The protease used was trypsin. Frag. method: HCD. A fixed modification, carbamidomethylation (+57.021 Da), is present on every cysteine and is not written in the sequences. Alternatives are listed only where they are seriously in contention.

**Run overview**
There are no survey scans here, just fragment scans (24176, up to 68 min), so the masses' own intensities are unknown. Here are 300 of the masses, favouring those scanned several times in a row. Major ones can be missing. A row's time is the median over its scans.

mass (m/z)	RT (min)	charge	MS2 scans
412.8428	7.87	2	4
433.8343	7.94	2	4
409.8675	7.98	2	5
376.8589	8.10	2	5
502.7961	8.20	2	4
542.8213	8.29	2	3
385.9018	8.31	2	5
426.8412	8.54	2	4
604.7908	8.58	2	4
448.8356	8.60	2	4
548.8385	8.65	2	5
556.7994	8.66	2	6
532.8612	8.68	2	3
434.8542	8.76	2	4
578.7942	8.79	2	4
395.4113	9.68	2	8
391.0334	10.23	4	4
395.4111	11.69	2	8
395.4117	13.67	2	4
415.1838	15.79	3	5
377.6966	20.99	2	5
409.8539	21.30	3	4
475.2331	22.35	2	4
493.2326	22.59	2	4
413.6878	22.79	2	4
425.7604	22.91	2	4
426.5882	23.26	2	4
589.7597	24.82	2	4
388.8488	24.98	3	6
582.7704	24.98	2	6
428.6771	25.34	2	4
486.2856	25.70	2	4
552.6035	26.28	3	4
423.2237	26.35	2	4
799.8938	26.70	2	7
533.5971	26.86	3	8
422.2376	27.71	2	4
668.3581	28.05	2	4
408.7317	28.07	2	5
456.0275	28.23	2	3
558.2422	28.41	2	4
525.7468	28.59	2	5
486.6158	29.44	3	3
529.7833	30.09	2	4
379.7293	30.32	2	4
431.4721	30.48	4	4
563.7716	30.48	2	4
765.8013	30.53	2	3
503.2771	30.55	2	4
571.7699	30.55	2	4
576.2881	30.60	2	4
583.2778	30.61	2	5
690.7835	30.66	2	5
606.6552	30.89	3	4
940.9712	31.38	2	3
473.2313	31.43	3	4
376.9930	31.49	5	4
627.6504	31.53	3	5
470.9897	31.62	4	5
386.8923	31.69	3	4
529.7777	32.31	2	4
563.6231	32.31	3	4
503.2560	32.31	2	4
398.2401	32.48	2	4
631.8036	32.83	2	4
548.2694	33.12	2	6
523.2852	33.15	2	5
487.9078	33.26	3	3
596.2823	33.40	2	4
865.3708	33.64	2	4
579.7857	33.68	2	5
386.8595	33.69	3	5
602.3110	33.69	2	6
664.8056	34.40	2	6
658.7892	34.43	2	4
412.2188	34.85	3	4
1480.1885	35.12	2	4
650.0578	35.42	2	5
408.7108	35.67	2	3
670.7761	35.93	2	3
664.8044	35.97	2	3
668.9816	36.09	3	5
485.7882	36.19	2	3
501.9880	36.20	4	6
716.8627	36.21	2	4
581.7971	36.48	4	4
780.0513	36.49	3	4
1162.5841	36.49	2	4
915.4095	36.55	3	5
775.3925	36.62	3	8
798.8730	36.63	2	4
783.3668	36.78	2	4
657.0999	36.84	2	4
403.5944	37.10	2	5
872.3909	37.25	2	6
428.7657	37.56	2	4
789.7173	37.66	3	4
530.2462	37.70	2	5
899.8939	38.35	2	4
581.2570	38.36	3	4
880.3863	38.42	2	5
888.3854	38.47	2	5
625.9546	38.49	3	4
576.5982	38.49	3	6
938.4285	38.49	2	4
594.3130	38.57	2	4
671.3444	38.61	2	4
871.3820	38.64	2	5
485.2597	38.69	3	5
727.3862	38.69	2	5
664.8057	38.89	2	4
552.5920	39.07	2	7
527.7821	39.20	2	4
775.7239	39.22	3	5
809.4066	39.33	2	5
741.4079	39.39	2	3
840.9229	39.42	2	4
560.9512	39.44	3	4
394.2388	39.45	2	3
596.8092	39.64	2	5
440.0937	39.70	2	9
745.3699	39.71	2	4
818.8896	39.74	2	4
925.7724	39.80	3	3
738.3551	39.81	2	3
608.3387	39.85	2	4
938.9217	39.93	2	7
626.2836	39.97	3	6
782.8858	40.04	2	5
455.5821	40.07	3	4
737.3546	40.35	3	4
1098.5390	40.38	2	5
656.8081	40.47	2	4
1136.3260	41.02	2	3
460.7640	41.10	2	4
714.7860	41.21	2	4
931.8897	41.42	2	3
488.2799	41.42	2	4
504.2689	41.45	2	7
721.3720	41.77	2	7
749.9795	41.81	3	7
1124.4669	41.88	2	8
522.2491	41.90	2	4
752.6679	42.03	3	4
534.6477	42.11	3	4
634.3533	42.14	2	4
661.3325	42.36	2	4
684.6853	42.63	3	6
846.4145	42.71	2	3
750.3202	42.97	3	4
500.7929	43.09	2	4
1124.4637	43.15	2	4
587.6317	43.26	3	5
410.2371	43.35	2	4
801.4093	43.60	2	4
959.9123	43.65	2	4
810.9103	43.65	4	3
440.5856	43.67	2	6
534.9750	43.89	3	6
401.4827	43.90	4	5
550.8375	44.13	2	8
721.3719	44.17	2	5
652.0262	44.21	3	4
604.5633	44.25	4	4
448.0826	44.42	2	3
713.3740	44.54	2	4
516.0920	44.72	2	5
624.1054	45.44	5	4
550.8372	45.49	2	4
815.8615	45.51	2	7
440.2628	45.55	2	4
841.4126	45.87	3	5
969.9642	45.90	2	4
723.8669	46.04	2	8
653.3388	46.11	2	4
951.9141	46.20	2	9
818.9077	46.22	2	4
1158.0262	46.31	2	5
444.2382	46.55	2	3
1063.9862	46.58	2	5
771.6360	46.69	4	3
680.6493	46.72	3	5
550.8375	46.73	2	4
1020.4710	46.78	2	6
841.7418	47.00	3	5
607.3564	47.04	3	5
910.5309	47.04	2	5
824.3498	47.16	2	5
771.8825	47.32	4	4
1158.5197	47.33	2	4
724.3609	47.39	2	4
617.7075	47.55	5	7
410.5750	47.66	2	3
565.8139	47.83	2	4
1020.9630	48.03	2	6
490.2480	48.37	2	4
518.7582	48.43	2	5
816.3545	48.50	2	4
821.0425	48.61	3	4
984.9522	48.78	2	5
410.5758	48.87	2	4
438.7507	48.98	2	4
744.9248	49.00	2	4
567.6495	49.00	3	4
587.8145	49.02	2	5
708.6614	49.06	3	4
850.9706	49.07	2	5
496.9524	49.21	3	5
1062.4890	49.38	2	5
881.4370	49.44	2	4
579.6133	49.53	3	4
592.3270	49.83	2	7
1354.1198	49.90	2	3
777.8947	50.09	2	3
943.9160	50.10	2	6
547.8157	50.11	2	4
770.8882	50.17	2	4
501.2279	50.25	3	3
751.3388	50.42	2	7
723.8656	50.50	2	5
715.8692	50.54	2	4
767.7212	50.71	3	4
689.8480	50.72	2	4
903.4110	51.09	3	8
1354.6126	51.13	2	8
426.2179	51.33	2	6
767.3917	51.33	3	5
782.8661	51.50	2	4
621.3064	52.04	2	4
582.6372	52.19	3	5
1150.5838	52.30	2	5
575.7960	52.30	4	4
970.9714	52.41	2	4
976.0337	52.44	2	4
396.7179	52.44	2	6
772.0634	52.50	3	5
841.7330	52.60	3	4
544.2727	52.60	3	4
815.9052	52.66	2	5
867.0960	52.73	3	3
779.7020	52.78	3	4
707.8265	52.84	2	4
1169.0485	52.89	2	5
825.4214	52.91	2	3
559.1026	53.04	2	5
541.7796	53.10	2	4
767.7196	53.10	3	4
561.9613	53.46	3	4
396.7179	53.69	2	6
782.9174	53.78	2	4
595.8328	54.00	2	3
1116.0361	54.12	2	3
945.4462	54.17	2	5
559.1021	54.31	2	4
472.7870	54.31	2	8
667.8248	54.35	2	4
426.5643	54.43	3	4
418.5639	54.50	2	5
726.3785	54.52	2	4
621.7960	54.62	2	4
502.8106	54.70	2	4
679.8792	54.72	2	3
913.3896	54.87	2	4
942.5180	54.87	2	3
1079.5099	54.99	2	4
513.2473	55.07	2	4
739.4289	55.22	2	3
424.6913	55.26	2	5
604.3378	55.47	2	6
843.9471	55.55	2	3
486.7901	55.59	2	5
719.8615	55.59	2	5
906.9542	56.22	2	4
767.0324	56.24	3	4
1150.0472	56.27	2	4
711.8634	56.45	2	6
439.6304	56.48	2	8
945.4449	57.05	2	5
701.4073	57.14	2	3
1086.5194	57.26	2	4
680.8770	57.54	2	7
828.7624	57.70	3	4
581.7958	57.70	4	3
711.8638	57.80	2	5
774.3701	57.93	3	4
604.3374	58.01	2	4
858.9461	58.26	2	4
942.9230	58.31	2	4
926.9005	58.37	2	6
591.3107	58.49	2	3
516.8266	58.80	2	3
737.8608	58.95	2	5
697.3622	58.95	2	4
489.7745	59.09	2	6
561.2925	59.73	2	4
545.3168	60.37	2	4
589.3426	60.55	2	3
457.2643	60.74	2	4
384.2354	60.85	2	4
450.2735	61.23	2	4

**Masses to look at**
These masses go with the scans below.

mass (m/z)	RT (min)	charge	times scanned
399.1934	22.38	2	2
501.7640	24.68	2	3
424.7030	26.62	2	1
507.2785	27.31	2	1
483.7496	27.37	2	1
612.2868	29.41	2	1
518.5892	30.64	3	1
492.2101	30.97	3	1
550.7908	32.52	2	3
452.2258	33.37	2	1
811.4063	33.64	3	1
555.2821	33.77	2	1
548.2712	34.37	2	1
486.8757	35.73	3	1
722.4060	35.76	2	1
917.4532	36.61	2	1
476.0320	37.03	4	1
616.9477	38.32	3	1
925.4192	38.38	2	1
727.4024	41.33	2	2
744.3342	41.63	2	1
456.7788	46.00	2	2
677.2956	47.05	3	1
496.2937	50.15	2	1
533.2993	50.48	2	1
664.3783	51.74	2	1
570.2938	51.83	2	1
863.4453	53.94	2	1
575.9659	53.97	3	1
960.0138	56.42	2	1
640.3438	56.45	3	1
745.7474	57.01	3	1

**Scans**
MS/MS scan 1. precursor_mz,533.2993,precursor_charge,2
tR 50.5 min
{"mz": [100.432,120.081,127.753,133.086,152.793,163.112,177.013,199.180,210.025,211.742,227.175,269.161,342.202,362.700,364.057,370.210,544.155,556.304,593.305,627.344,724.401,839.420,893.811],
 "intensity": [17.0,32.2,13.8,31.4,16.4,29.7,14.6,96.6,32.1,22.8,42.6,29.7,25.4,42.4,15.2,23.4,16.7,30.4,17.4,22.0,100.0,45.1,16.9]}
Putative peptide: LLDPASVTHL
Chance of being right: 0.99
Peak labels:
a2: 199.180
b2: 227.175
y2: 269.161
b3: 342.202
y7^2: 362.700
y3: 370.210
y5: 556.304
internal PASVTH: 593.305
y6: 627.344
y7: 724.401
y8: 839.420

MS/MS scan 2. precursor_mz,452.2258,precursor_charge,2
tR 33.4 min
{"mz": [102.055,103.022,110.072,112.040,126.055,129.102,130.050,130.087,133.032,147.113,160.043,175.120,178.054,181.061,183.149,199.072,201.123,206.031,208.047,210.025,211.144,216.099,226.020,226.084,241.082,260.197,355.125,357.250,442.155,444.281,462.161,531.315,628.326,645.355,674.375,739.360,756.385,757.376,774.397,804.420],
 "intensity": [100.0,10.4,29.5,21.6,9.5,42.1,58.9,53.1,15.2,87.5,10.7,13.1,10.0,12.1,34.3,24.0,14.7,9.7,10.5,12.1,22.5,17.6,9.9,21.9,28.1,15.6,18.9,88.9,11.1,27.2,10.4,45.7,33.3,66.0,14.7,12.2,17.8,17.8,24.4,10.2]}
Putative peptide: [Acetyl]-SENSSPIK
Chance of being right: 0.99
Peak labels:
a1: 102.055
y1-18: 129.102
b1: 130.050
y1-17: 130.087
y1: 147.113
internal PI-28: 183.149
internal PI: 211.144
b2-18: 241.082
y2: 260.197
b3-18: 355.125
y3: 357.250
b4-18: 442.155
y4: 444.281
y5: 531.315
y6-17: 628.326
y6: 645.355
y7-18: 756.385
y7-17: 757.376
y7: 774.397

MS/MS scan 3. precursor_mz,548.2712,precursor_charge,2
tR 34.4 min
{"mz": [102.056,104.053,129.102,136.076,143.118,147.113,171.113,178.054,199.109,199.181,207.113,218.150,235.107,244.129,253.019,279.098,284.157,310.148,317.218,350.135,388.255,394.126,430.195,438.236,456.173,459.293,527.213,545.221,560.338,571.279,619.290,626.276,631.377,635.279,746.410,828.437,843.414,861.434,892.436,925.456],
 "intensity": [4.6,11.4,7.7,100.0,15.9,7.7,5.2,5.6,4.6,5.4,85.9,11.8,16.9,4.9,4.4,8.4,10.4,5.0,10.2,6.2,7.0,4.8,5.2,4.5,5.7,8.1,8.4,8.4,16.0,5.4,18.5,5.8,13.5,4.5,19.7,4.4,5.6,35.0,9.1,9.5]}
Putative peptide: none found

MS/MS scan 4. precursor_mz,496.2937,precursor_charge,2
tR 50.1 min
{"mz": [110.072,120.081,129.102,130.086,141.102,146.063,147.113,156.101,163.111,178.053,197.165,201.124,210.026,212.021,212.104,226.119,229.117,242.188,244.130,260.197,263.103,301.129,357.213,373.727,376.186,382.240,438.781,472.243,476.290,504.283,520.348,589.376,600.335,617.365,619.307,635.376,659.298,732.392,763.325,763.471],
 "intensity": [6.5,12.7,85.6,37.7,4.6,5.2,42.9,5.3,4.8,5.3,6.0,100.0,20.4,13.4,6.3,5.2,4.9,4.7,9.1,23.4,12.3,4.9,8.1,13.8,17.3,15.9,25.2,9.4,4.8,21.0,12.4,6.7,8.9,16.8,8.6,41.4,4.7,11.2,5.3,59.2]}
Putative peptide: DIKDFLLK
Chance of being right: 0.50
Alternatives: DIKDFLIK, probability 0.50
I/L variants: identical fragment masses.
Peak labels under the best match:
F immonium: 120.081
y1-18: 129.102
y1-17: 130.086
y1: 147.113
a2: 201.124
b2: 229.117
y2-18: 242.188
internal KD: 244.130
y2: 260.197
internal DF: 263.103
b3: 357.213
y6-17^2: 373.727
internal DFL: 376.186
y6^2: 382.240
y7^2: 438.781
b4: 472.243
internal IKDF: 504.283
y4: 520.348
y5-18: 617.365
b5: 619.307
y5: 635.376
b6: 732.392
y6: 763.471

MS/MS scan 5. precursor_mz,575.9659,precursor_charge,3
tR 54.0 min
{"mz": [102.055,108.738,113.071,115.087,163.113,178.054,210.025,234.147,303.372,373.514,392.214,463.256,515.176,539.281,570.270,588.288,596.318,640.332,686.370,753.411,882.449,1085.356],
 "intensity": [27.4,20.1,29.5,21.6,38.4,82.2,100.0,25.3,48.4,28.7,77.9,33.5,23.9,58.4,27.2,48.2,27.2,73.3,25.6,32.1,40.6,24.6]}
Putative peptide: LGSCGLVRELTFGTSK isolated at M+1
Chance of being right: 0.90
Peak labels:
E immonium: 102.055
y2: 234.147
y4: 392.214
y5: 539.281
b6-18: 570.270
b6: 588.288
y6: 640.332
y7: 753.411
y8: 882.449

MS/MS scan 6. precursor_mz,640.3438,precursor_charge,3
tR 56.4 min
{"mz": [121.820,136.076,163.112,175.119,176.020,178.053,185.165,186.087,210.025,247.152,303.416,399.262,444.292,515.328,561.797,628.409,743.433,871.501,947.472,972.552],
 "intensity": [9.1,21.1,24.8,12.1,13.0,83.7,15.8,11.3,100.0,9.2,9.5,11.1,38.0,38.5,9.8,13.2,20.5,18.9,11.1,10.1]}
Putative peptide: VIANITDGYTGADLAGLVR
Chance of being right: 0.90
Peak labels:
Y immonium: 136.076
y1: 175.119
a2: 185.165
internal AN: 186.087
y4: 444.292
y5: 515.328
y6: 628.409
y7: 743.433
y9: 871.501
b9: 947.472
y10: 972.552

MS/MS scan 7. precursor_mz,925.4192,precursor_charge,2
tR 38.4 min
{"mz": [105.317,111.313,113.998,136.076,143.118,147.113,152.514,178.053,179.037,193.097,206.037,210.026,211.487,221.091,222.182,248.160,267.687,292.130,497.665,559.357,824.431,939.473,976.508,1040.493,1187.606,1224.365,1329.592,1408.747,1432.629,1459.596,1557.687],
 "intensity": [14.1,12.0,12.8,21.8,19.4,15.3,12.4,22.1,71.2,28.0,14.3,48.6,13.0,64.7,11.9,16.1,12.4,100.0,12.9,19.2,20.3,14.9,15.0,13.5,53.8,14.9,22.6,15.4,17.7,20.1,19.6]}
Putative peptide: GYAVESSDTDYHIYTK isolated at M+1
Chance of being right: 0.99
Peak labels:
Y immonium: 136.076
y1: 147.113
a2: 193.097
b2: 221.091
y2: 248.160
b3: 292.130
y6: 824.431
y7: 939.473
y8: 1040.493
y11: 1329.592
y13: 1557.687

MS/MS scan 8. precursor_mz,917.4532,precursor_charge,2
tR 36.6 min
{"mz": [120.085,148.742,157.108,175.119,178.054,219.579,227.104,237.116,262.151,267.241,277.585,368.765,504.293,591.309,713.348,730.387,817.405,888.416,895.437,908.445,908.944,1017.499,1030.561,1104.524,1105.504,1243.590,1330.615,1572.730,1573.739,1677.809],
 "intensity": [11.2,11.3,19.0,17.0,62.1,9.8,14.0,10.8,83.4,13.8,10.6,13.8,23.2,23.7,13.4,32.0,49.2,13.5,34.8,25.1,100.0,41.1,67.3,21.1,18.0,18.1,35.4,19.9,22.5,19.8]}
Putative peptide: RYALPEGTEPETVESR
Chance of being right: 0.90
Peak labels:
y1-18: 157.108
y1: 175.119
internal PE: 227.104
y2: 262.151
b4: 504.293
y5: 591.309
b6: 730.387
y7: 817.405
prec-18^2: 908.445
prec-17^2: 908.944
b9: 1017.499
y10: 1104.524
b11: 1243.590
y12: 1330.615
y15: 1677.809

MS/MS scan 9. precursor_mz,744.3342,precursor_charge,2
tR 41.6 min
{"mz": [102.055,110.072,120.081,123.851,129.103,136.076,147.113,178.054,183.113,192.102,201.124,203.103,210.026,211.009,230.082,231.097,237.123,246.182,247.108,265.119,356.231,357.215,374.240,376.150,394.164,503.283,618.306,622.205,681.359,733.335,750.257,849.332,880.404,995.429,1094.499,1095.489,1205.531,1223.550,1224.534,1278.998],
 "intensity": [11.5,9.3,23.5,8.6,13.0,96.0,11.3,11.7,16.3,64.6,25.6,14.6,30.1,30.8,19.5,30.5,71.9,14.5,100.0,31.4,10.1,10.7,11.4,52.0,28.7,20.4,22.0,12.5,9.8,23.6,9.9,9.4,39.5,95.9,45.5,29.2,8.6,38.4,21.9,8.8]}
Putative peptide: YTEVDFDDEQVK
Chance of being right: 0.99
Peak labels:
E immonium: 102.055
F immonium: 120.081
y1-18: 129.103
Y immonium: 136.076
y1: 147.113
internal TE-28: 203.103
internal TE: 231.097
a2: 237.123
y2: 246.182
b2-18: 247.108
b2: 265.119
y3-18: 356.231
y3-17: 357.215
y3: 374.240
b3-18: 376.150
b3: 394.164
y4: 503.283
y5: 618.306
y6: 733.335
y7: 880.404
y8: 995.429
y9: 1094.499
y10-18: 1205.531
y10: 1223.550

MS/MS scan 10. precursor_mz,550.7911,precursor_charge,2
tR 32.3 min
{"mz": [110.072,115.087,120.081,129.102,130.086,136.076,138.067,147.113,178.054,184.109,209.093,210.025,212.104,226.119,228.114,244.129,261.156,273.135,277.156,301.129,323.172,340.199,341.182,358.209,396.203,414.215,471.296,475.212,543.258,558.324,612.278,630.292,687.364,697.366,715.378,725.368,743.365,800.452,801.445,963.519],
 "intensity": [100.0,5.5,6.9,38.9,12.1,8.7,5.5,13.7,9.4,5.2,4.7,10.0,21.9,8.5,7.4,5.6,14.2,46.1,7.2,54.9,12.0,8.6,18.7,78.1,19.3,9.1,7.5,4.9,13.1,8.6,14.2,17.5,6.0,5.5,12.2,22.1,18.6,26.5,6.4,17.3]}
Putative peptide: HYLESLPNK
Chance of being right: 0.99
Peak labels:
H immonium: 110.072
y1-18: 129.102
y1-17: 130.086
Y immonium: 136.076
y1: 147.113
internal PN-28: 184.109
internal PN: 212.104
y2-17: 244.129
y2: 261.156
a2: 273.135
internal YL: 277.156
b2: 301.129
y3-18: 340.199
y3-17: 341.182
y3: 358.209
b3-18: 396.203
b3: 414.215
y4: 471.296
b4: 543.258
y5: 558.324
b5-18: 612.278
b5: 630.292
y6: 687.364
a6: 715.378
b6-18: 725.368
b6: 743.365
y7: 800.452
y8: 963.519

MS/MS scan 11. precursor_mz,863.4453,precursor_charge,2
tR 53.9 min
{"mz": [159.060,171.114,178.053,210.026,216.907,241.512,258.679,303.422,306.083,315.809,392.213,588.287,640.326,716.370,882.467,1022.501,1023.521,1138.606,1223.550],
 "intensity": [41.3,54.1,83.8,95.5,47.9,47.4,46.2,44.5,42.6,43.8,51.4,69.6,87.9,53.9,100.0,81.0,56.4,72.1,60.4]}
Putative peptide: LGSCGLVRELTFGTSK isolated at M+1
Chance of being right: 0.40
Peak labels:
b2: 171.114
y4: 392.213
b6: 588.287
y6: 640.326
y8: 882.467

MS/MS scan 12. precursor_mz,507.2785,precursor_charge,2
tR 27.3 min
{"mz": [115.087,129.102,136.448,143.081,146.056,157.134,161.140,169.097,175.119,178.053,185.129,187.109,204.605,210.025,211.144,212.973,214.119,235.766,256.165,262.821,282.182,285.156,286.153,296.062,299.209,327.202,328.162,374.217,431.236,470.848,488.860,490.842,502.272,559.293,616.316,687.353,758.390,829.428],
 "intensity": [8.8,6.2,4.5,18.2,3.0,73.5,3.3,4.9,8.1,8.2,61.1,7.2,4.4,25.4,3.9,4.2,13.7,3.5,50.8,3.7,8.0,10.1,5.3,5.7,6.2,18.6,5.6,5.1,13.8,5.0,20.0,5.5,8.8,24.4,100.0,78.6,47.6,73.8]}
Putative peptide: AIAAAGGAGAGAR
Chance of being right: 0.99
Peak labels:
internal AA-28: 115.087
internal AA: 143.081
a2: 157.134
y1: 175.119
b2: 185.129
internal AAA: 214.119
b3: 256.165
y3-17: 286.153
a4: 299.209
b4: 327.202
y4: 374.217
y5: 431.236
y6: 502.272
y7: 559.293
y8: 616.316
y9: 687.353
y10: 758.390
y11: 829.428

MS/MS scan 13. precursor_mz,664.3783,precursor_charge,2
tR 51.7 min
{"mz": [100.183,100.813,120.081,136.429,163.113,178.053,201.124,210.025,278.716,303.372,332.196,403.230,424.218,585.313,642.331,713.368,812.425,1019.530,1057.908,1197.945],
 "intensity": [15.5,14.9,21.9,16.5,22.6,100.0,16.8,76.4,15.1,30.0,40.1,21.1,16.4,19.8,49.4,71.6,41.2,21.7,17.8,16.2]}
Putative peptide: ALFALVAGPGAGGAR
Chance of being right: 0.90
Peak labels:
F immonium: 120.081
b3: 332.196
b4: 403.230
y7: 585.313
y8: 642.331
y9: 713.368
y10: 812.425

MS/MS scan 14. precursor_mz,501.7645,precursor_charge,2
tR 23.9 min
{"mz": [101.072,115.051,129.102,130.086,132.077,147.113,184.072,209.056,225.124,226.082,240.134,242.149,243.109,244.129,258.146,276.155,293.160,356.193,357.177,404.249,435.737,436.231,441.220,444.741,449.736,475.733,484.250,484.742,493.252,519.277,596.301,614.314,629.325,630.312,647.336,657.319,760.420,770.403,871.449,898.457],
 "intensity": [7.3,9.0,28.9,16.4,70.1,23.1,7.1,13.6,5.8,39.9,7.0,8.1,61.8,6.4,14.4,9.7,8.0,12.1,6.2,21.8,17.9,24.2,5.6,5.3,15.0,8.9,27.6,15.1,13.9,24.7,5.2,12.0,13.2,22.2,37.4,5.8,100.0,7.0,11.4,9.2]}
Putative peptide: NQLQDKEK
Chance of being right: 0.99
Peak labels:
Q immonium: 101.072
y1-18: 129.102
y1-17: 130.086
y1: 147.113
b2-17: 226.082
internal QL: 242.149
b2: 243.109
internal DK: 244.129
y2-18: 258.146
y2: 276.155
b3: 356.193
internal LQD: 357.177
y3: 404.249
y7-18^2: 435.737
y7-17^2: 436.231
y7^2: 444.741
b4: 484.250
prec-17^2: 493.252
y4: 519.277
y5-18: 629.325
y5-17: 630.312
y5: 647.336
y6: 760.420
y7-17: 871.449

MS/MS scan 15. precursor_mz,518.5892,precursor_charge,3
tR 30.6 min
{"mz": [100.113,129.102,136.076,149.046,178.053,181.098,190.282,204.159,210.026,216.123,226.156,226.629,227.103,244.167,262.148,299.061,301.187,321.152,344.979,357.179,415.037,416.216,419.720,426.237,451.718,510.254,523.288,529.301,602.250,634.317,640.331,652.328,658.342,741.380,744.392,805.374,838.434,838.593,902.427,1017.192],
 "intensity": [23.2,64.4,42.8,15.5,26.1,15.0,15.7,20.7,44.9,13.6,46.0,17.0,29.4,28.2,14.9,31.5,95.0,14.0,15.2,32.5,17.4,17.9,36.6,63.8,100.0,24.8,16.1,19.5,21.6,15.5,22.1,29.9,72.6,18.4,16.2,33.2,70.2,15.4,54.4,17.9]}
Putative peptide: PKEAPEPM[Oxidation]ELDGPK
Chance of being right: 0.99
Peak labels:
y1-18: 129.102
b2: 226.156
internal PE: 227.103
y2: 244.167
b5^2: 262.148
y3: 301.187
y4: 416.216
y8-64^2: 419.720
b4: 426.237
y8^2: 451.718
b5: 523.288
y5: 529.301
internal PM[Oxidation]ELD: 602.250
b6-18: 634.317
y6-18: 640.331
b6: 652.328
y6: 658.342
y7-64: 741.380
y7: 805.374
y8-64: 838.434
y8: 902.427

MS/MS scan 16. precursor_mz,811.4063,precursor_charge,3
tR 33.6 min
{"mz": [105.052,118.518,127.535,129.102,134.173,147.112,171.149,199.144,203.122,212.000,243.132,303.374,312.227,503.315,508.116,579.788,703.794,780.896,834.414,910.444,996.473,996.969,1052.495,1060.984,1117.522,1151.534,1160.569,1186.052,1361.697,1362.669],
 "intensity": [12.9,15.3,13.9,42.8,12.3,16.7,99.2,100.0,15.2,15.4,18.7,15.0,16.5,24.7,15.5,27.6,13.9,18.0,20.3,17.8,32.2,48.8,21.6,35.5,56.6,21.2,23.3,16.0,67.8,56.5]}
Putative peptide: VVLEGDSGDAKPITSEESDKEVK
Chance of being right: 0.90
Peak labels:
y1-18: 129.102
y1: 147.112
a2: 171.149
b2: 199.144
internal LE: 243.132
b3: 312.227
y4: 503.315
y14^2: 780.896
y7: 834.414
y17^2: 910.444
y19^2: 996.473
y19^2+i: 996.969
y20-17^2: 1052.495
y20^2: 1060.984
y21^2: 1117.522
y10: 1151.534
y12: 1361.697

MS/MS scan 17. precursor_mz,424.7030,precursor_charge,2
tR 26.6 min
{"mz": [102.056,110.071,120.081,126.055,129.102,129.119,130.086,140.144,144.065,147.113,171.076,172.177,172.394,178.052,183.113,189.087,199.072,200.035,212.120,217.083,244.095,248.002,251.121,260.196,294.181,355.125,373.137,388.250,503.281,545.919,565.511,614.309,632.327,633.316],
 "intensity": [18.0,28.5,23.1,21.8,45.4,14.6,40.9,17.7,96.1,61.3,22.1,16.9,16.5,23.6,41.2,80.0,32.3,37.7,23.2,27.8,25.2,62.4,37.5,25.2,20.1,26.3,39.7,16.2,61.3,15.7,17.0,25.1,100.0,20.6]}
Putative peptide: DTEDQIK
Chance of being right: 0.85
Alternatives: DTENEIK, probability 0.10
More than one peptide fits the precursor and some of the fragments.
Peak labels under the best match:
E immonium: 102.056
y1-18: 129.102
y1-17: 130.086
y1: 147.113
a2: 189.087
b2-18: 199.072
b2: 217.083
y2: 260.196
internal EDQ-18: 355.125
internal EDQ: 373.137
y3: 388.250
y4: 503.281
y5-18: 614.309
y5: 632.327

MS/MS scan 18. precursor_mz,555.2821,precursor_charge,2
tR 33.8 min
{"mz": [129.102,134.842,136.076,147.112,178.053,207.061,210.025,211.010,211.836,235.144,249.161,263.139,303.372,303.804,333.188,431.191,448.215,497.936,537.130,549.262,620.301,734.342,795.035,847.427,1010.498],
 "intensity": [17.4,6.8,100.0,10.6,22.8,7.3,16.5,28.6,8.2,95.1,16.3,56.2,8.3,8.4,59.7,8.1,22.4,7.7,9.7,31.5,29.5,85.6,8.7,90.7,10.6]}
Putative peptide: VYLNATN[Deamidated]GTR
Chance of being right: 0.99
Peak labels:
Y immonium: 136.076
a2: 235.144
b2: 263.139
y3: 333.188
y4-17: 431.191
y4: 448.215
y5: 549.262
y6: 620.301
y7: 734.342
y8: 847.427
y9: 1010.498

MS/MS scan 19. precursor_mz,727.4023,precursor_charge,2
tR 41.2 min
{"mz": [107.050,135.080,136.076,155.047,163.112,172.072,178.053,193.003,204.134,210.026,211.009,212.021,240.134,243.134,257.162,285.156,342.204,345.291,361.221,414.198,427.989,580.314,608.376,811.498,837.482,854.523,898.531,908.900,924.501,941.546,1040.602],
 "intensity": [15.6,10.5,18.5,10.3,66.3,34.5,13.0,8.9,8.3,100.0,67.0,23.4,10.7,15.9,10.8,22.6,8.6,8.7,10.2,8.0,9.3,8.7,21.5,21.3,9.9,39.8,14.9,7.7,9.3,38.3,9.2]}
Putative peptide: unassigned

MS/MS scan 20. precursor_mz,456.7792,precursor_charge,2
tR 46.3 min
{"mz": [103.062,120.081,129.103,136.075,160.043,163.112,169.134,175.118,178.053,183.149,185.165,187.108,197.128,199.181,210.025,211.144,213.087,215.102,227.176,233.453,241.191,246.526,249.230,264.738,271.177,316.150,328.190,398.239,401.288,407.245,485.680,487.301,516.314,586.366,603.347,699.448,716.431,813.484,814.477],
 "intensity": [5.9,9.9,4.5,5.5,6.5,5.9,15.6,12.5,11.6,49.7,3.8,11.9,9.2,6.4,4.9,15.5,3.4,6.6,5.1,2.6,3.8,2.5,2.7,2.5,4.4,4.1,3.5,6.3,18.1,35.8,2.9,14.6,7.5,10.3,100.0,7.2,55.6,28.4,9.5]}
Putative peptide: VPISDILR
Chance of being right: 0.99
Peak labels:
a2: 169.134
y1: 175.118
internal PI-28: 183.149
b2: 197.128
internal IL-28: 199.181
internal PI: 211.144
internal IL: 227.176
y2-17: 271.177
internal ISD: 316.150
y7-18^2: 398.239
y3: 401.288
y7^2: 407.245
y4: 516.314
y5: 603.347
y6: 716.431
y7: 813.484

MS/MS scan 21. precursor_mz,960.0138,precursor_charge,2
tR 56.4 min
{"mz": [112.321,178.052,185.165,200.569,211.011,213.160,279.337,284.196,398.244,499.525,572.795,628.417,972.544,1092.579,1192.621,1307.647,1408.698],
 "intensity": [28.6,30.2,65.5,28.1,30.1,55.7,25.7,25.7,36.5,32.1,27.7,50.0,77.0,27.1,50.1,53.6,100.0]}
Putative peptide: VIANITDGYTGADLAGLVR
Chance of being right: 0.90
Peak labels:
a2: 185.165
b2: 213.160
b3: 284.196
b4: 398.244
y6: 628.417
y10: 972.544
y12: 1192.621
y13: 1307.647
y14: 1408.698

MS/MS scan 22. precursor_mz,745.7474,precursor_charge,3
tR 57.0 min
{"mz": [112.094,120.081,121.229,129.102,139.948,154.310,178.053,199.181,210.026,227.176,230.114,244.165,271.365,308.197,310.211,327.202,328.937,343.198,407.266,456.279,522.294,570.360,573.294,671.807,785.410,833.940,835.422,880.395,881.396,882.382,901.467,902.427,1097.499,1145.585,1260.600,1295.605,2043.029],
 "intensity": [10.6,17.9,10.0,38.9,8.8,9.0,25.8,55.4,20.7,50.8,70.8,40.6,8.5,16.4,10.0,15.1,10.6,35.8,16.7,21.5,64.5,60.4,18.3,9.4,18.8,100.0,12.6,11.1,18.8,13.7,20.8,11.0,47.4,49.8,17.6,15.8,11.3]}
Putative peptide: IITQLPPLVDPFSEDPTKPK
Chance of being right: 0.99
Peak labels:
F immonium: 120.081
y1-18: 129.102
a2: 199.181
b2: 227.176
internal TQ: 230.114
y2: 244.165
internal LPP: 308.197
b3-18: 310.211
internal PTK: 327.202
y6^2: 343.198
internal PPLV: 407.266
b4: 456.279
internal PPLVD: 522.294
y5: 570.360
y10^2: 573.294
y14^2: 785.410
y15^2: 833.940
y8: 901.467
y10: 1145.585
y11: 1260.600

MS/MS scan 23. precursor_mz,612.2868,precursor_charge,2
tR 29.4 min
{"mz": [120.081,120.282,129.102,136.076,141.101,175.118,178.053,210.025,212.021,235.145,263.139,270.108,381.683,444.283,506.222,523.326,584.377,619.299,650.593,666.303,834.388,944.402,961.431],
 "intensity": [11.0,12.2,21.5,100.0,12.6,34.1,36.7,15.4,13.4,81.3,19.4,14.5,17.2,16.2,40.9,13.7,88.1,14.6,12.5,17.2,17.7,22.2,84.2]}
Putative peptide: YVNNNISEDR
Chance of being right: 0.90
Peak labels:
Y immonium: 136.076
y1: 175.118
a2: 235.145
b2: 263.139
y4: 506.222
y5: 619.299
y8-17: 944.402
y8: 961.431

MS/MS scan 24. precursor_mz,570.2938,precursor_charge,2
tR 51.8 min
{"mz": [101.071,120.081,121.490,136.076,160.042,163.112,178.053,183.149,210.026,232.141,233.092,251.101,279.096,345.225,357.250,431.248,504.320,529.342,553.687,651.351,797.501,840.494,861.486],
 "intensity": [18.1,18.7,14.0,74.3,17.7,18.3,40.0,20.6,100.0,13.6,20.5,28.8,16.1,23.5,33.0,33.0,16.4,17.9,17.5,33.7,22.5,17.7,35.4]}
Putative peptide: YDPIM[Oxidation]FPLK
Chance of being right: 0.99
Peak labels:
F immonium: 120.081
Y immonium: 136.076
a2: 251.101
b2: 279.096
y3: 357.250
y7^2: 431.248
y4: 504.320
y5: 651.351
y7: 861.486

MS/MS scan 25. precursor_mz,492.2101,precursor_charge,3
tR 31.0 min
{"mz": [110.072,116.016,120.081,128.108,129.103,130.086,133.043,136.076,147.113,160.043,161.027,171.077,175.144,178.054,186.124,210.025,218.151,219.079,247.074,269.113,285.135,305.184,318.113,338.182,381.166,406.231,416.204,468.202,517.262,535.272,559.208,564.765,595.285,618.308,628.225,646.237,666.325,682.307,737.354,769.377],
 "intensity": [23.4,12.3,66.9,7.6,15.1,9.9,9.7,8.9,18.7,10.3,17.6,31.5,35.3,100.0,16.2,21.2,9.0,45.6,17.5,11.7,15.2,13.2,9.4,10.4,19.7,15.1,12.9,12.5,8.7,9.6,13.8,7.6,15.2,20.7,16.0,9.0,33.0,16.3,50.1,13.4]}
Putative peptide: HFNCSFM[Oxidation]ETSAK
Chance of being right: 0.99
Peak labels:
H immonium: 110.072
F immonium: 120.081
y1-18: 129.103
y1-17: 130.086
C(cam) immonium: 133.043
y1: 147.113
y2: 218.151
b2: 285.135
y3: 305.184
b3-18: 381.166
y4: 406.231
y5-18: 517.262
y5: 535.272
b4: 559.208
y6-64: 618.308
b5-18: 628.225
b5: 646.237
y6: 682.307

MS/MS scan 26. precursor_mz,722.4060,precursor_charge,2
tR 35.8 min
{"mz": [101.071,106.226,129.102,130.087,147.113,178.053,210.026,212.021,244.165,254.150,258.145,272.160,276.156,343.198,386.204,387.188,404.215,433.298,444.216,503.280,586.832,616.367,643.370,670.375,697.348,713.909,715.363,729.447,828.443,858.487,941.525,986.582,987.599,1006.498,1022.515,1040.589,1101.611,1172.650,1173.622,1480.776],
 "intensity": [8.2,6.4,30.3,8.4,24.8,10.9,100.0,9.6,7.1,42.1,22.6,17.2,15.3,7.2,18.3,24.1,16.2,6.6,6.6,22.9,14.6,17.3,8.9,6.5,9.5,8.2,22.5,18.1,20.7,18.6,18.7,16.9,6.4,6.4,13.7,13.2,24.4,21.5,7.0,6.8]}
Putative peptide: GTLADKEIIVQEK
Chance of being right: 0.99
Peak labels:
Q immonium: 101.071
y1-18: 129.102
y1-17: 130.087
y1: 147.113
a3: 244.165
b3-18: 254.150
y2-18: 258.145
b3: 272.160
y2: 276.156
b4: 343.198
y3-18: 386.204
y3-17: 387.188
y3: 404.215
y4: 503.280
y10^2: 586.832
y5: 616.367
y11^2: 643.370
b7-18: 697.348
b7: 715.363
y6: 729.447
b8: 828.443
y7: 858.487
b9: 941.525
y8: 986.582
b10: 1040.589
y9: 1101.611
y10: 1172.650

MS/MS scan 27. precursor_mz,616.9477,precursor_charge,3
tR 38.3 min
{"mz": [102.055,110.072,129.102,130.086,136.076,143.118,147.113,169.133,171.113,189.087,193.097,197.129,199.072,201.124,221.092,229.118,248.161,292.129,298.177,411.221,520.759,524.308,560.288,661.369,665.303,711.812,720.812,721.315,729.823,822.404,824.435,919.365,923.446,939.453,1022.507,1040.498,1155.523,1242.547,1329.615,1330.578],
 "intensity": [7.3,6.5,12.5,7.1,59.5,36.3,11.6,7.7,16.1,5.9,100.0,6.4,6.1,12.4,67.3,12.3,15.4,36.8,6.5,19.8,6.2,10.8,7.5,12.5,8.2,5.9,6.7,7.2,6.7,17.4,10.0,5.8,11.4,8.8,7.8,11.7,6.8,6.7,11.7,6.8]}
Putative peptide: GYAVESSDTDYHIYTK
Chance of being right: 0.99
Peak labels:
E immonium: 102.055
H immonium: 110.072
y1-18: 129.102
y1-17: 130.086
Y immonium: 136.076
internal AV-28: 143.118
y1: 147.113
internal AV: 171.113
a2: 193.097
internal VE-28: 201.124
b2: 221.092
internal VE: 229.118
y2: 248.161
b3: 292.129
y3: 411.221
y8^2: 520.759
y4: 524.308
y5: 661.369
y11^2: 665.303
y12-18^2: 720.812
y12-17^2: 721.315
y12^2: 729.823
y6: 824.435
y7: 939.453
y8-18: 1022.507
y8: 1040.498
y9: 1155.523
y10: 1242.547
y11: 1329.615

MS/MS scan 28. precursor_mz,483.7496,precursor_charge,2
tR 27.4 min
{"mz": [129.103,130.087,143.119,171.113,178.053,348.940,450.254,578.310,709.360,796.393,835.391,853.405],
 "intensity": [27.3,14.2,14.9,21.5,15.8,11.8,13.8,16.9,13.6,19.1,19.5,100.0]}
Putative peptide: IGSMQTTTK
Chance of being right: 0.99
Peak labels:
y1-18: 129.103
y1-17: 130.087
a2: 143.119
b2: 171.113
y4: 450.254
y5: 578.310
y6: 709.360
y7: 796.393
y8-18: 835.391
y8: 853.405

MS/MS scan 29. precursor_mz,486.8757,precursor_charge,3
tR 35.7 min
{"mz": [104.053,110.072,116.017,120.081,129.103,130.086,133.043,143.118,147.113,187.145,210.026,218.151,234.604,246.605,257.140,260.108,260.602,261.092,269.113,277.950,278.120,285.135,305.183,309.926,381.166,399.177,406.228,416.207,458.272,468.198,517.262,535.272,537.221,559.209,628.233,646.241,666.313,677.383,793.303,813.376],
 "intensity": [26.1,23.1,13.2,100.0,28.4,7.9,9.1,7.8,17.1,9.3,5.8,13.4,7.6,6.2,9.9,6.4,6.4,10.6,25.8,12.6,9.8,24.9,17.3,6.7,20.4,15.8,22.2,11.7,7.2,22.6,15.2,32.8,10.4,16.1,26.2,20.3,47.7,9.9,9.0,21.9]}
Against scan 25, the neutral mass is about 16.00 Da lighter. The peaks in common include that scan's b2, b4, b5, y1, y2, y3, y4 and y5. Shifted by that mass: scan 25's y6 to 666.313.
Putative peptide: HFNCSFMETSAK
Chance of being right: 0.99
Peak labels:
M immonium: 104.053
H immonium: 110.072
F immonium: 120.081
y1-18: 129.103
y1-17: 130.086
C(cam) immonium: 133.043
y1: 147.113
y2: 218.151
a2: 257.140
internal ME: 261.092
b2: 285.135
y3: 305.183
b3-18: 381.166
b3: 399.177
y4: 406.228
y5-18: 517.262
y5: 535.272
b4: 559.209
b5-18: 628.233
b5: 646.241
y6: 666.313
b6: 793.303
y7: 813.376

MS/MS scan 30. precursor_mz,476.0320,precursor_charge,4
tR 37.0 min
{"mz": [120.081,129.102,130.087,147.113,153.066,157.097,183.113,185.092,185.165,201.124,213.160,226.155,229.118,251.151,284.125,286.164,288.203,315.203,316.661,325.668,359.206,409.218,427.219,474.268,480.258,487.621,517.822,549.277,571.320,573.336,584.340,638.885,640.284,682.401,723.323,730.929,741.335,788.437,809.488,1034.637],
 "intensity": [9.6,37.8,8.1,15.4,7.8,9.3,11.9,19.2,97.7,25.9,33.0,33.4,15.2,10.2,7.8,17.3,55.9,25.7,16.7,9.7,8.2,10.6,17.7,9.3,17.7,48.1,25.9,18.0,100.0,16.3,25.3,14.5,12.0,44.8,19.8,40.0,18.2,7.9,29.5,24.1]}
Putative peptide: LVLDPSLEPKPKPATPAK
Chance of being right: 0.99
Peak labels:
y1-18: 129.102
y1-17: 130.087
y1: 147.113
internal PS-28: 157.097
internal PS: 185.092
a2: 185.165
y2-17: 201.124
b2: 213.160
internal PK: 226.155
internal LD: 229.118
y3: 315.203
internal PSLE: 427.219
y14^3: 487.621
y10^2: 517.822
y11-18^2: 573.336
y6: 584.340
y12^2: 638.885
y13^2: 682.401
y14^2: 730.929
y15^2: 788.437
y8: 809.488
y10: 1034.637

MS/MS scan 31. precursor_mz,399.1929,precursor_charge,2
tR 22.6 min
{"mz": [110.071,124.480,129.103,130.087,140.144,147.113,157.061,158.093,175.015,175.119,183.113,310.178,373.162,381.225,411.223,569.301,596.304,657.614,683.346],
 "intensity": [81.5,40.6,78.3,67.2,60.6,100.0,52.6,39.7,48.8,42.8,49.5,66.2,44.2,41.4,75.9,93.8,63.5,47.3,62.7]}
Putative peptide: NSGQTYK
Chance of being right: 0.90
Peak labels:
y1-18: 129.103
y1-17: 130.087
y1: 147.113
y2: 310.178
y3: 411.223
y5: 596.304
y6: 683.346

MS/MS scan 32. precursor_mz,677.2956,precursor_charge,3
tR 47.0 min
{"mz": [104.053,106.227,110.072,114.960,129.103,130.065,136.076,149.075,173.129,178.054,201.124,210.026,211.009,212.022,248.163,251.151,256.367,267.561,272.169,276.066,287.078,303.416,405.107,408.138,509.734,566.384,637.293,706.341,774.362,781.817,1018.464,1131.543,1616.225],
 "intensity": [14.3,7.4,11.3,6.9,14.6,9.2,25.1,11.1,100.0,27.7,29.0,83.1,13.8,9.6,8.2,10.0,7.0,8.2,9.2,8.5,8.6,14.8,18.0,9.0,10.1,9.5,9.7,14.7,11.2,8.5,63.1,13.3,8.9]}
Putative peptide: TVMCDEYIPFHEEMTK
Chance of being right: 0.90
Peak labels:
M immonium: 104.053
H immonium: 110.072
y1-18: 129.103
Y immonium: 136.076
a2: 173.129
b2: 201.124
y2: 248.163
internal CD: 276.066
internal CDE: 405.107
internal DEY: 408.138
y8^2: 509.734
y5: 637.293
y8: 1018.464
y9: 1131.543

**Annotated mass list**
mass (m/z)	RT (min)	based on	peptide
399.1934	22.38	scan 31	NSGQTYK
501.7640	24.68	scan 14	NQLQDKEK
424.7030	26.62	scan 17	DTEDQIK
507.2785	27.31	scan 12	AIAAAGGAGAGAR
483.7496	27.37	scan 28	IGSMQTTTK
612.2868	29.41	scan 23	YVNNNISEDR
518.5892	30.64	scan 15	PKEAPEPM[Oxidation]ELDGPK
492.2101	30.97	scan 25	HFNCSFM[Oxidation]ETSAK
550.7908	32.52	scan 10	HYLESLPNK
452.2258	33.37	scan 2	[Acetyl]-SENSSPIK
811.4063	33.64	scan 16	VVLEGDSGDAKPITSEESDKEVK
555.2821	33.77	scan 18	VYLNATN[Deamidated]GTR
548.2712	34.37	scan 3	no label
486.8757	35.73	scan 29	HFNCSFMETSAK
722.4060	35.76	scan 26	GTLADKEIIVQEK
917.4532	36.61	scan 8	RYALPEGTEPETVESR
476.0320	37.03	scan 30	LVLDPSLEPKPKPATPAK
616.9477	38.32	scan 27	GYAVESSDTDYHIYTK
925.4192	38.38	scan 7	GYAVESSDTDYHIYTK isolated at M+1
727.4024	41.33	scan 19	no label
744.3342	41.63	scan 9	YTEVDFDDEQVK
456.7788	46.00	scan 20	VPISDILR
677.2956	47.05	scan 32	TVMCDEYIPFHEEMTK
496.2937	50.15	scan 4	DIKDFLLK (I or L uncertain)
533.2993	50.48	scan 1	LLDPASVTHL
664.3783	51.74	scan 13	ALFALVAGPGAGGAR
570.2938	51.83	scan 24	YDPIM[Oxidation]FPLK
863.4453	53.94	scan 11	LGSCGLVRELTFGTSK isolated at M+1 (only a guess)
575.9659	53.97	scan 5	LGSCGLVRELTFGTSK isolated at M+1
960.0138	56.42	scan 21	VIANITDGYTGADLAGLVR
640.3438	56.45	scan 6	VIANITDGYTGADLAGLVR
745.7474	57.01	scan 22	IITQLPPLVDPFSEDPTKPK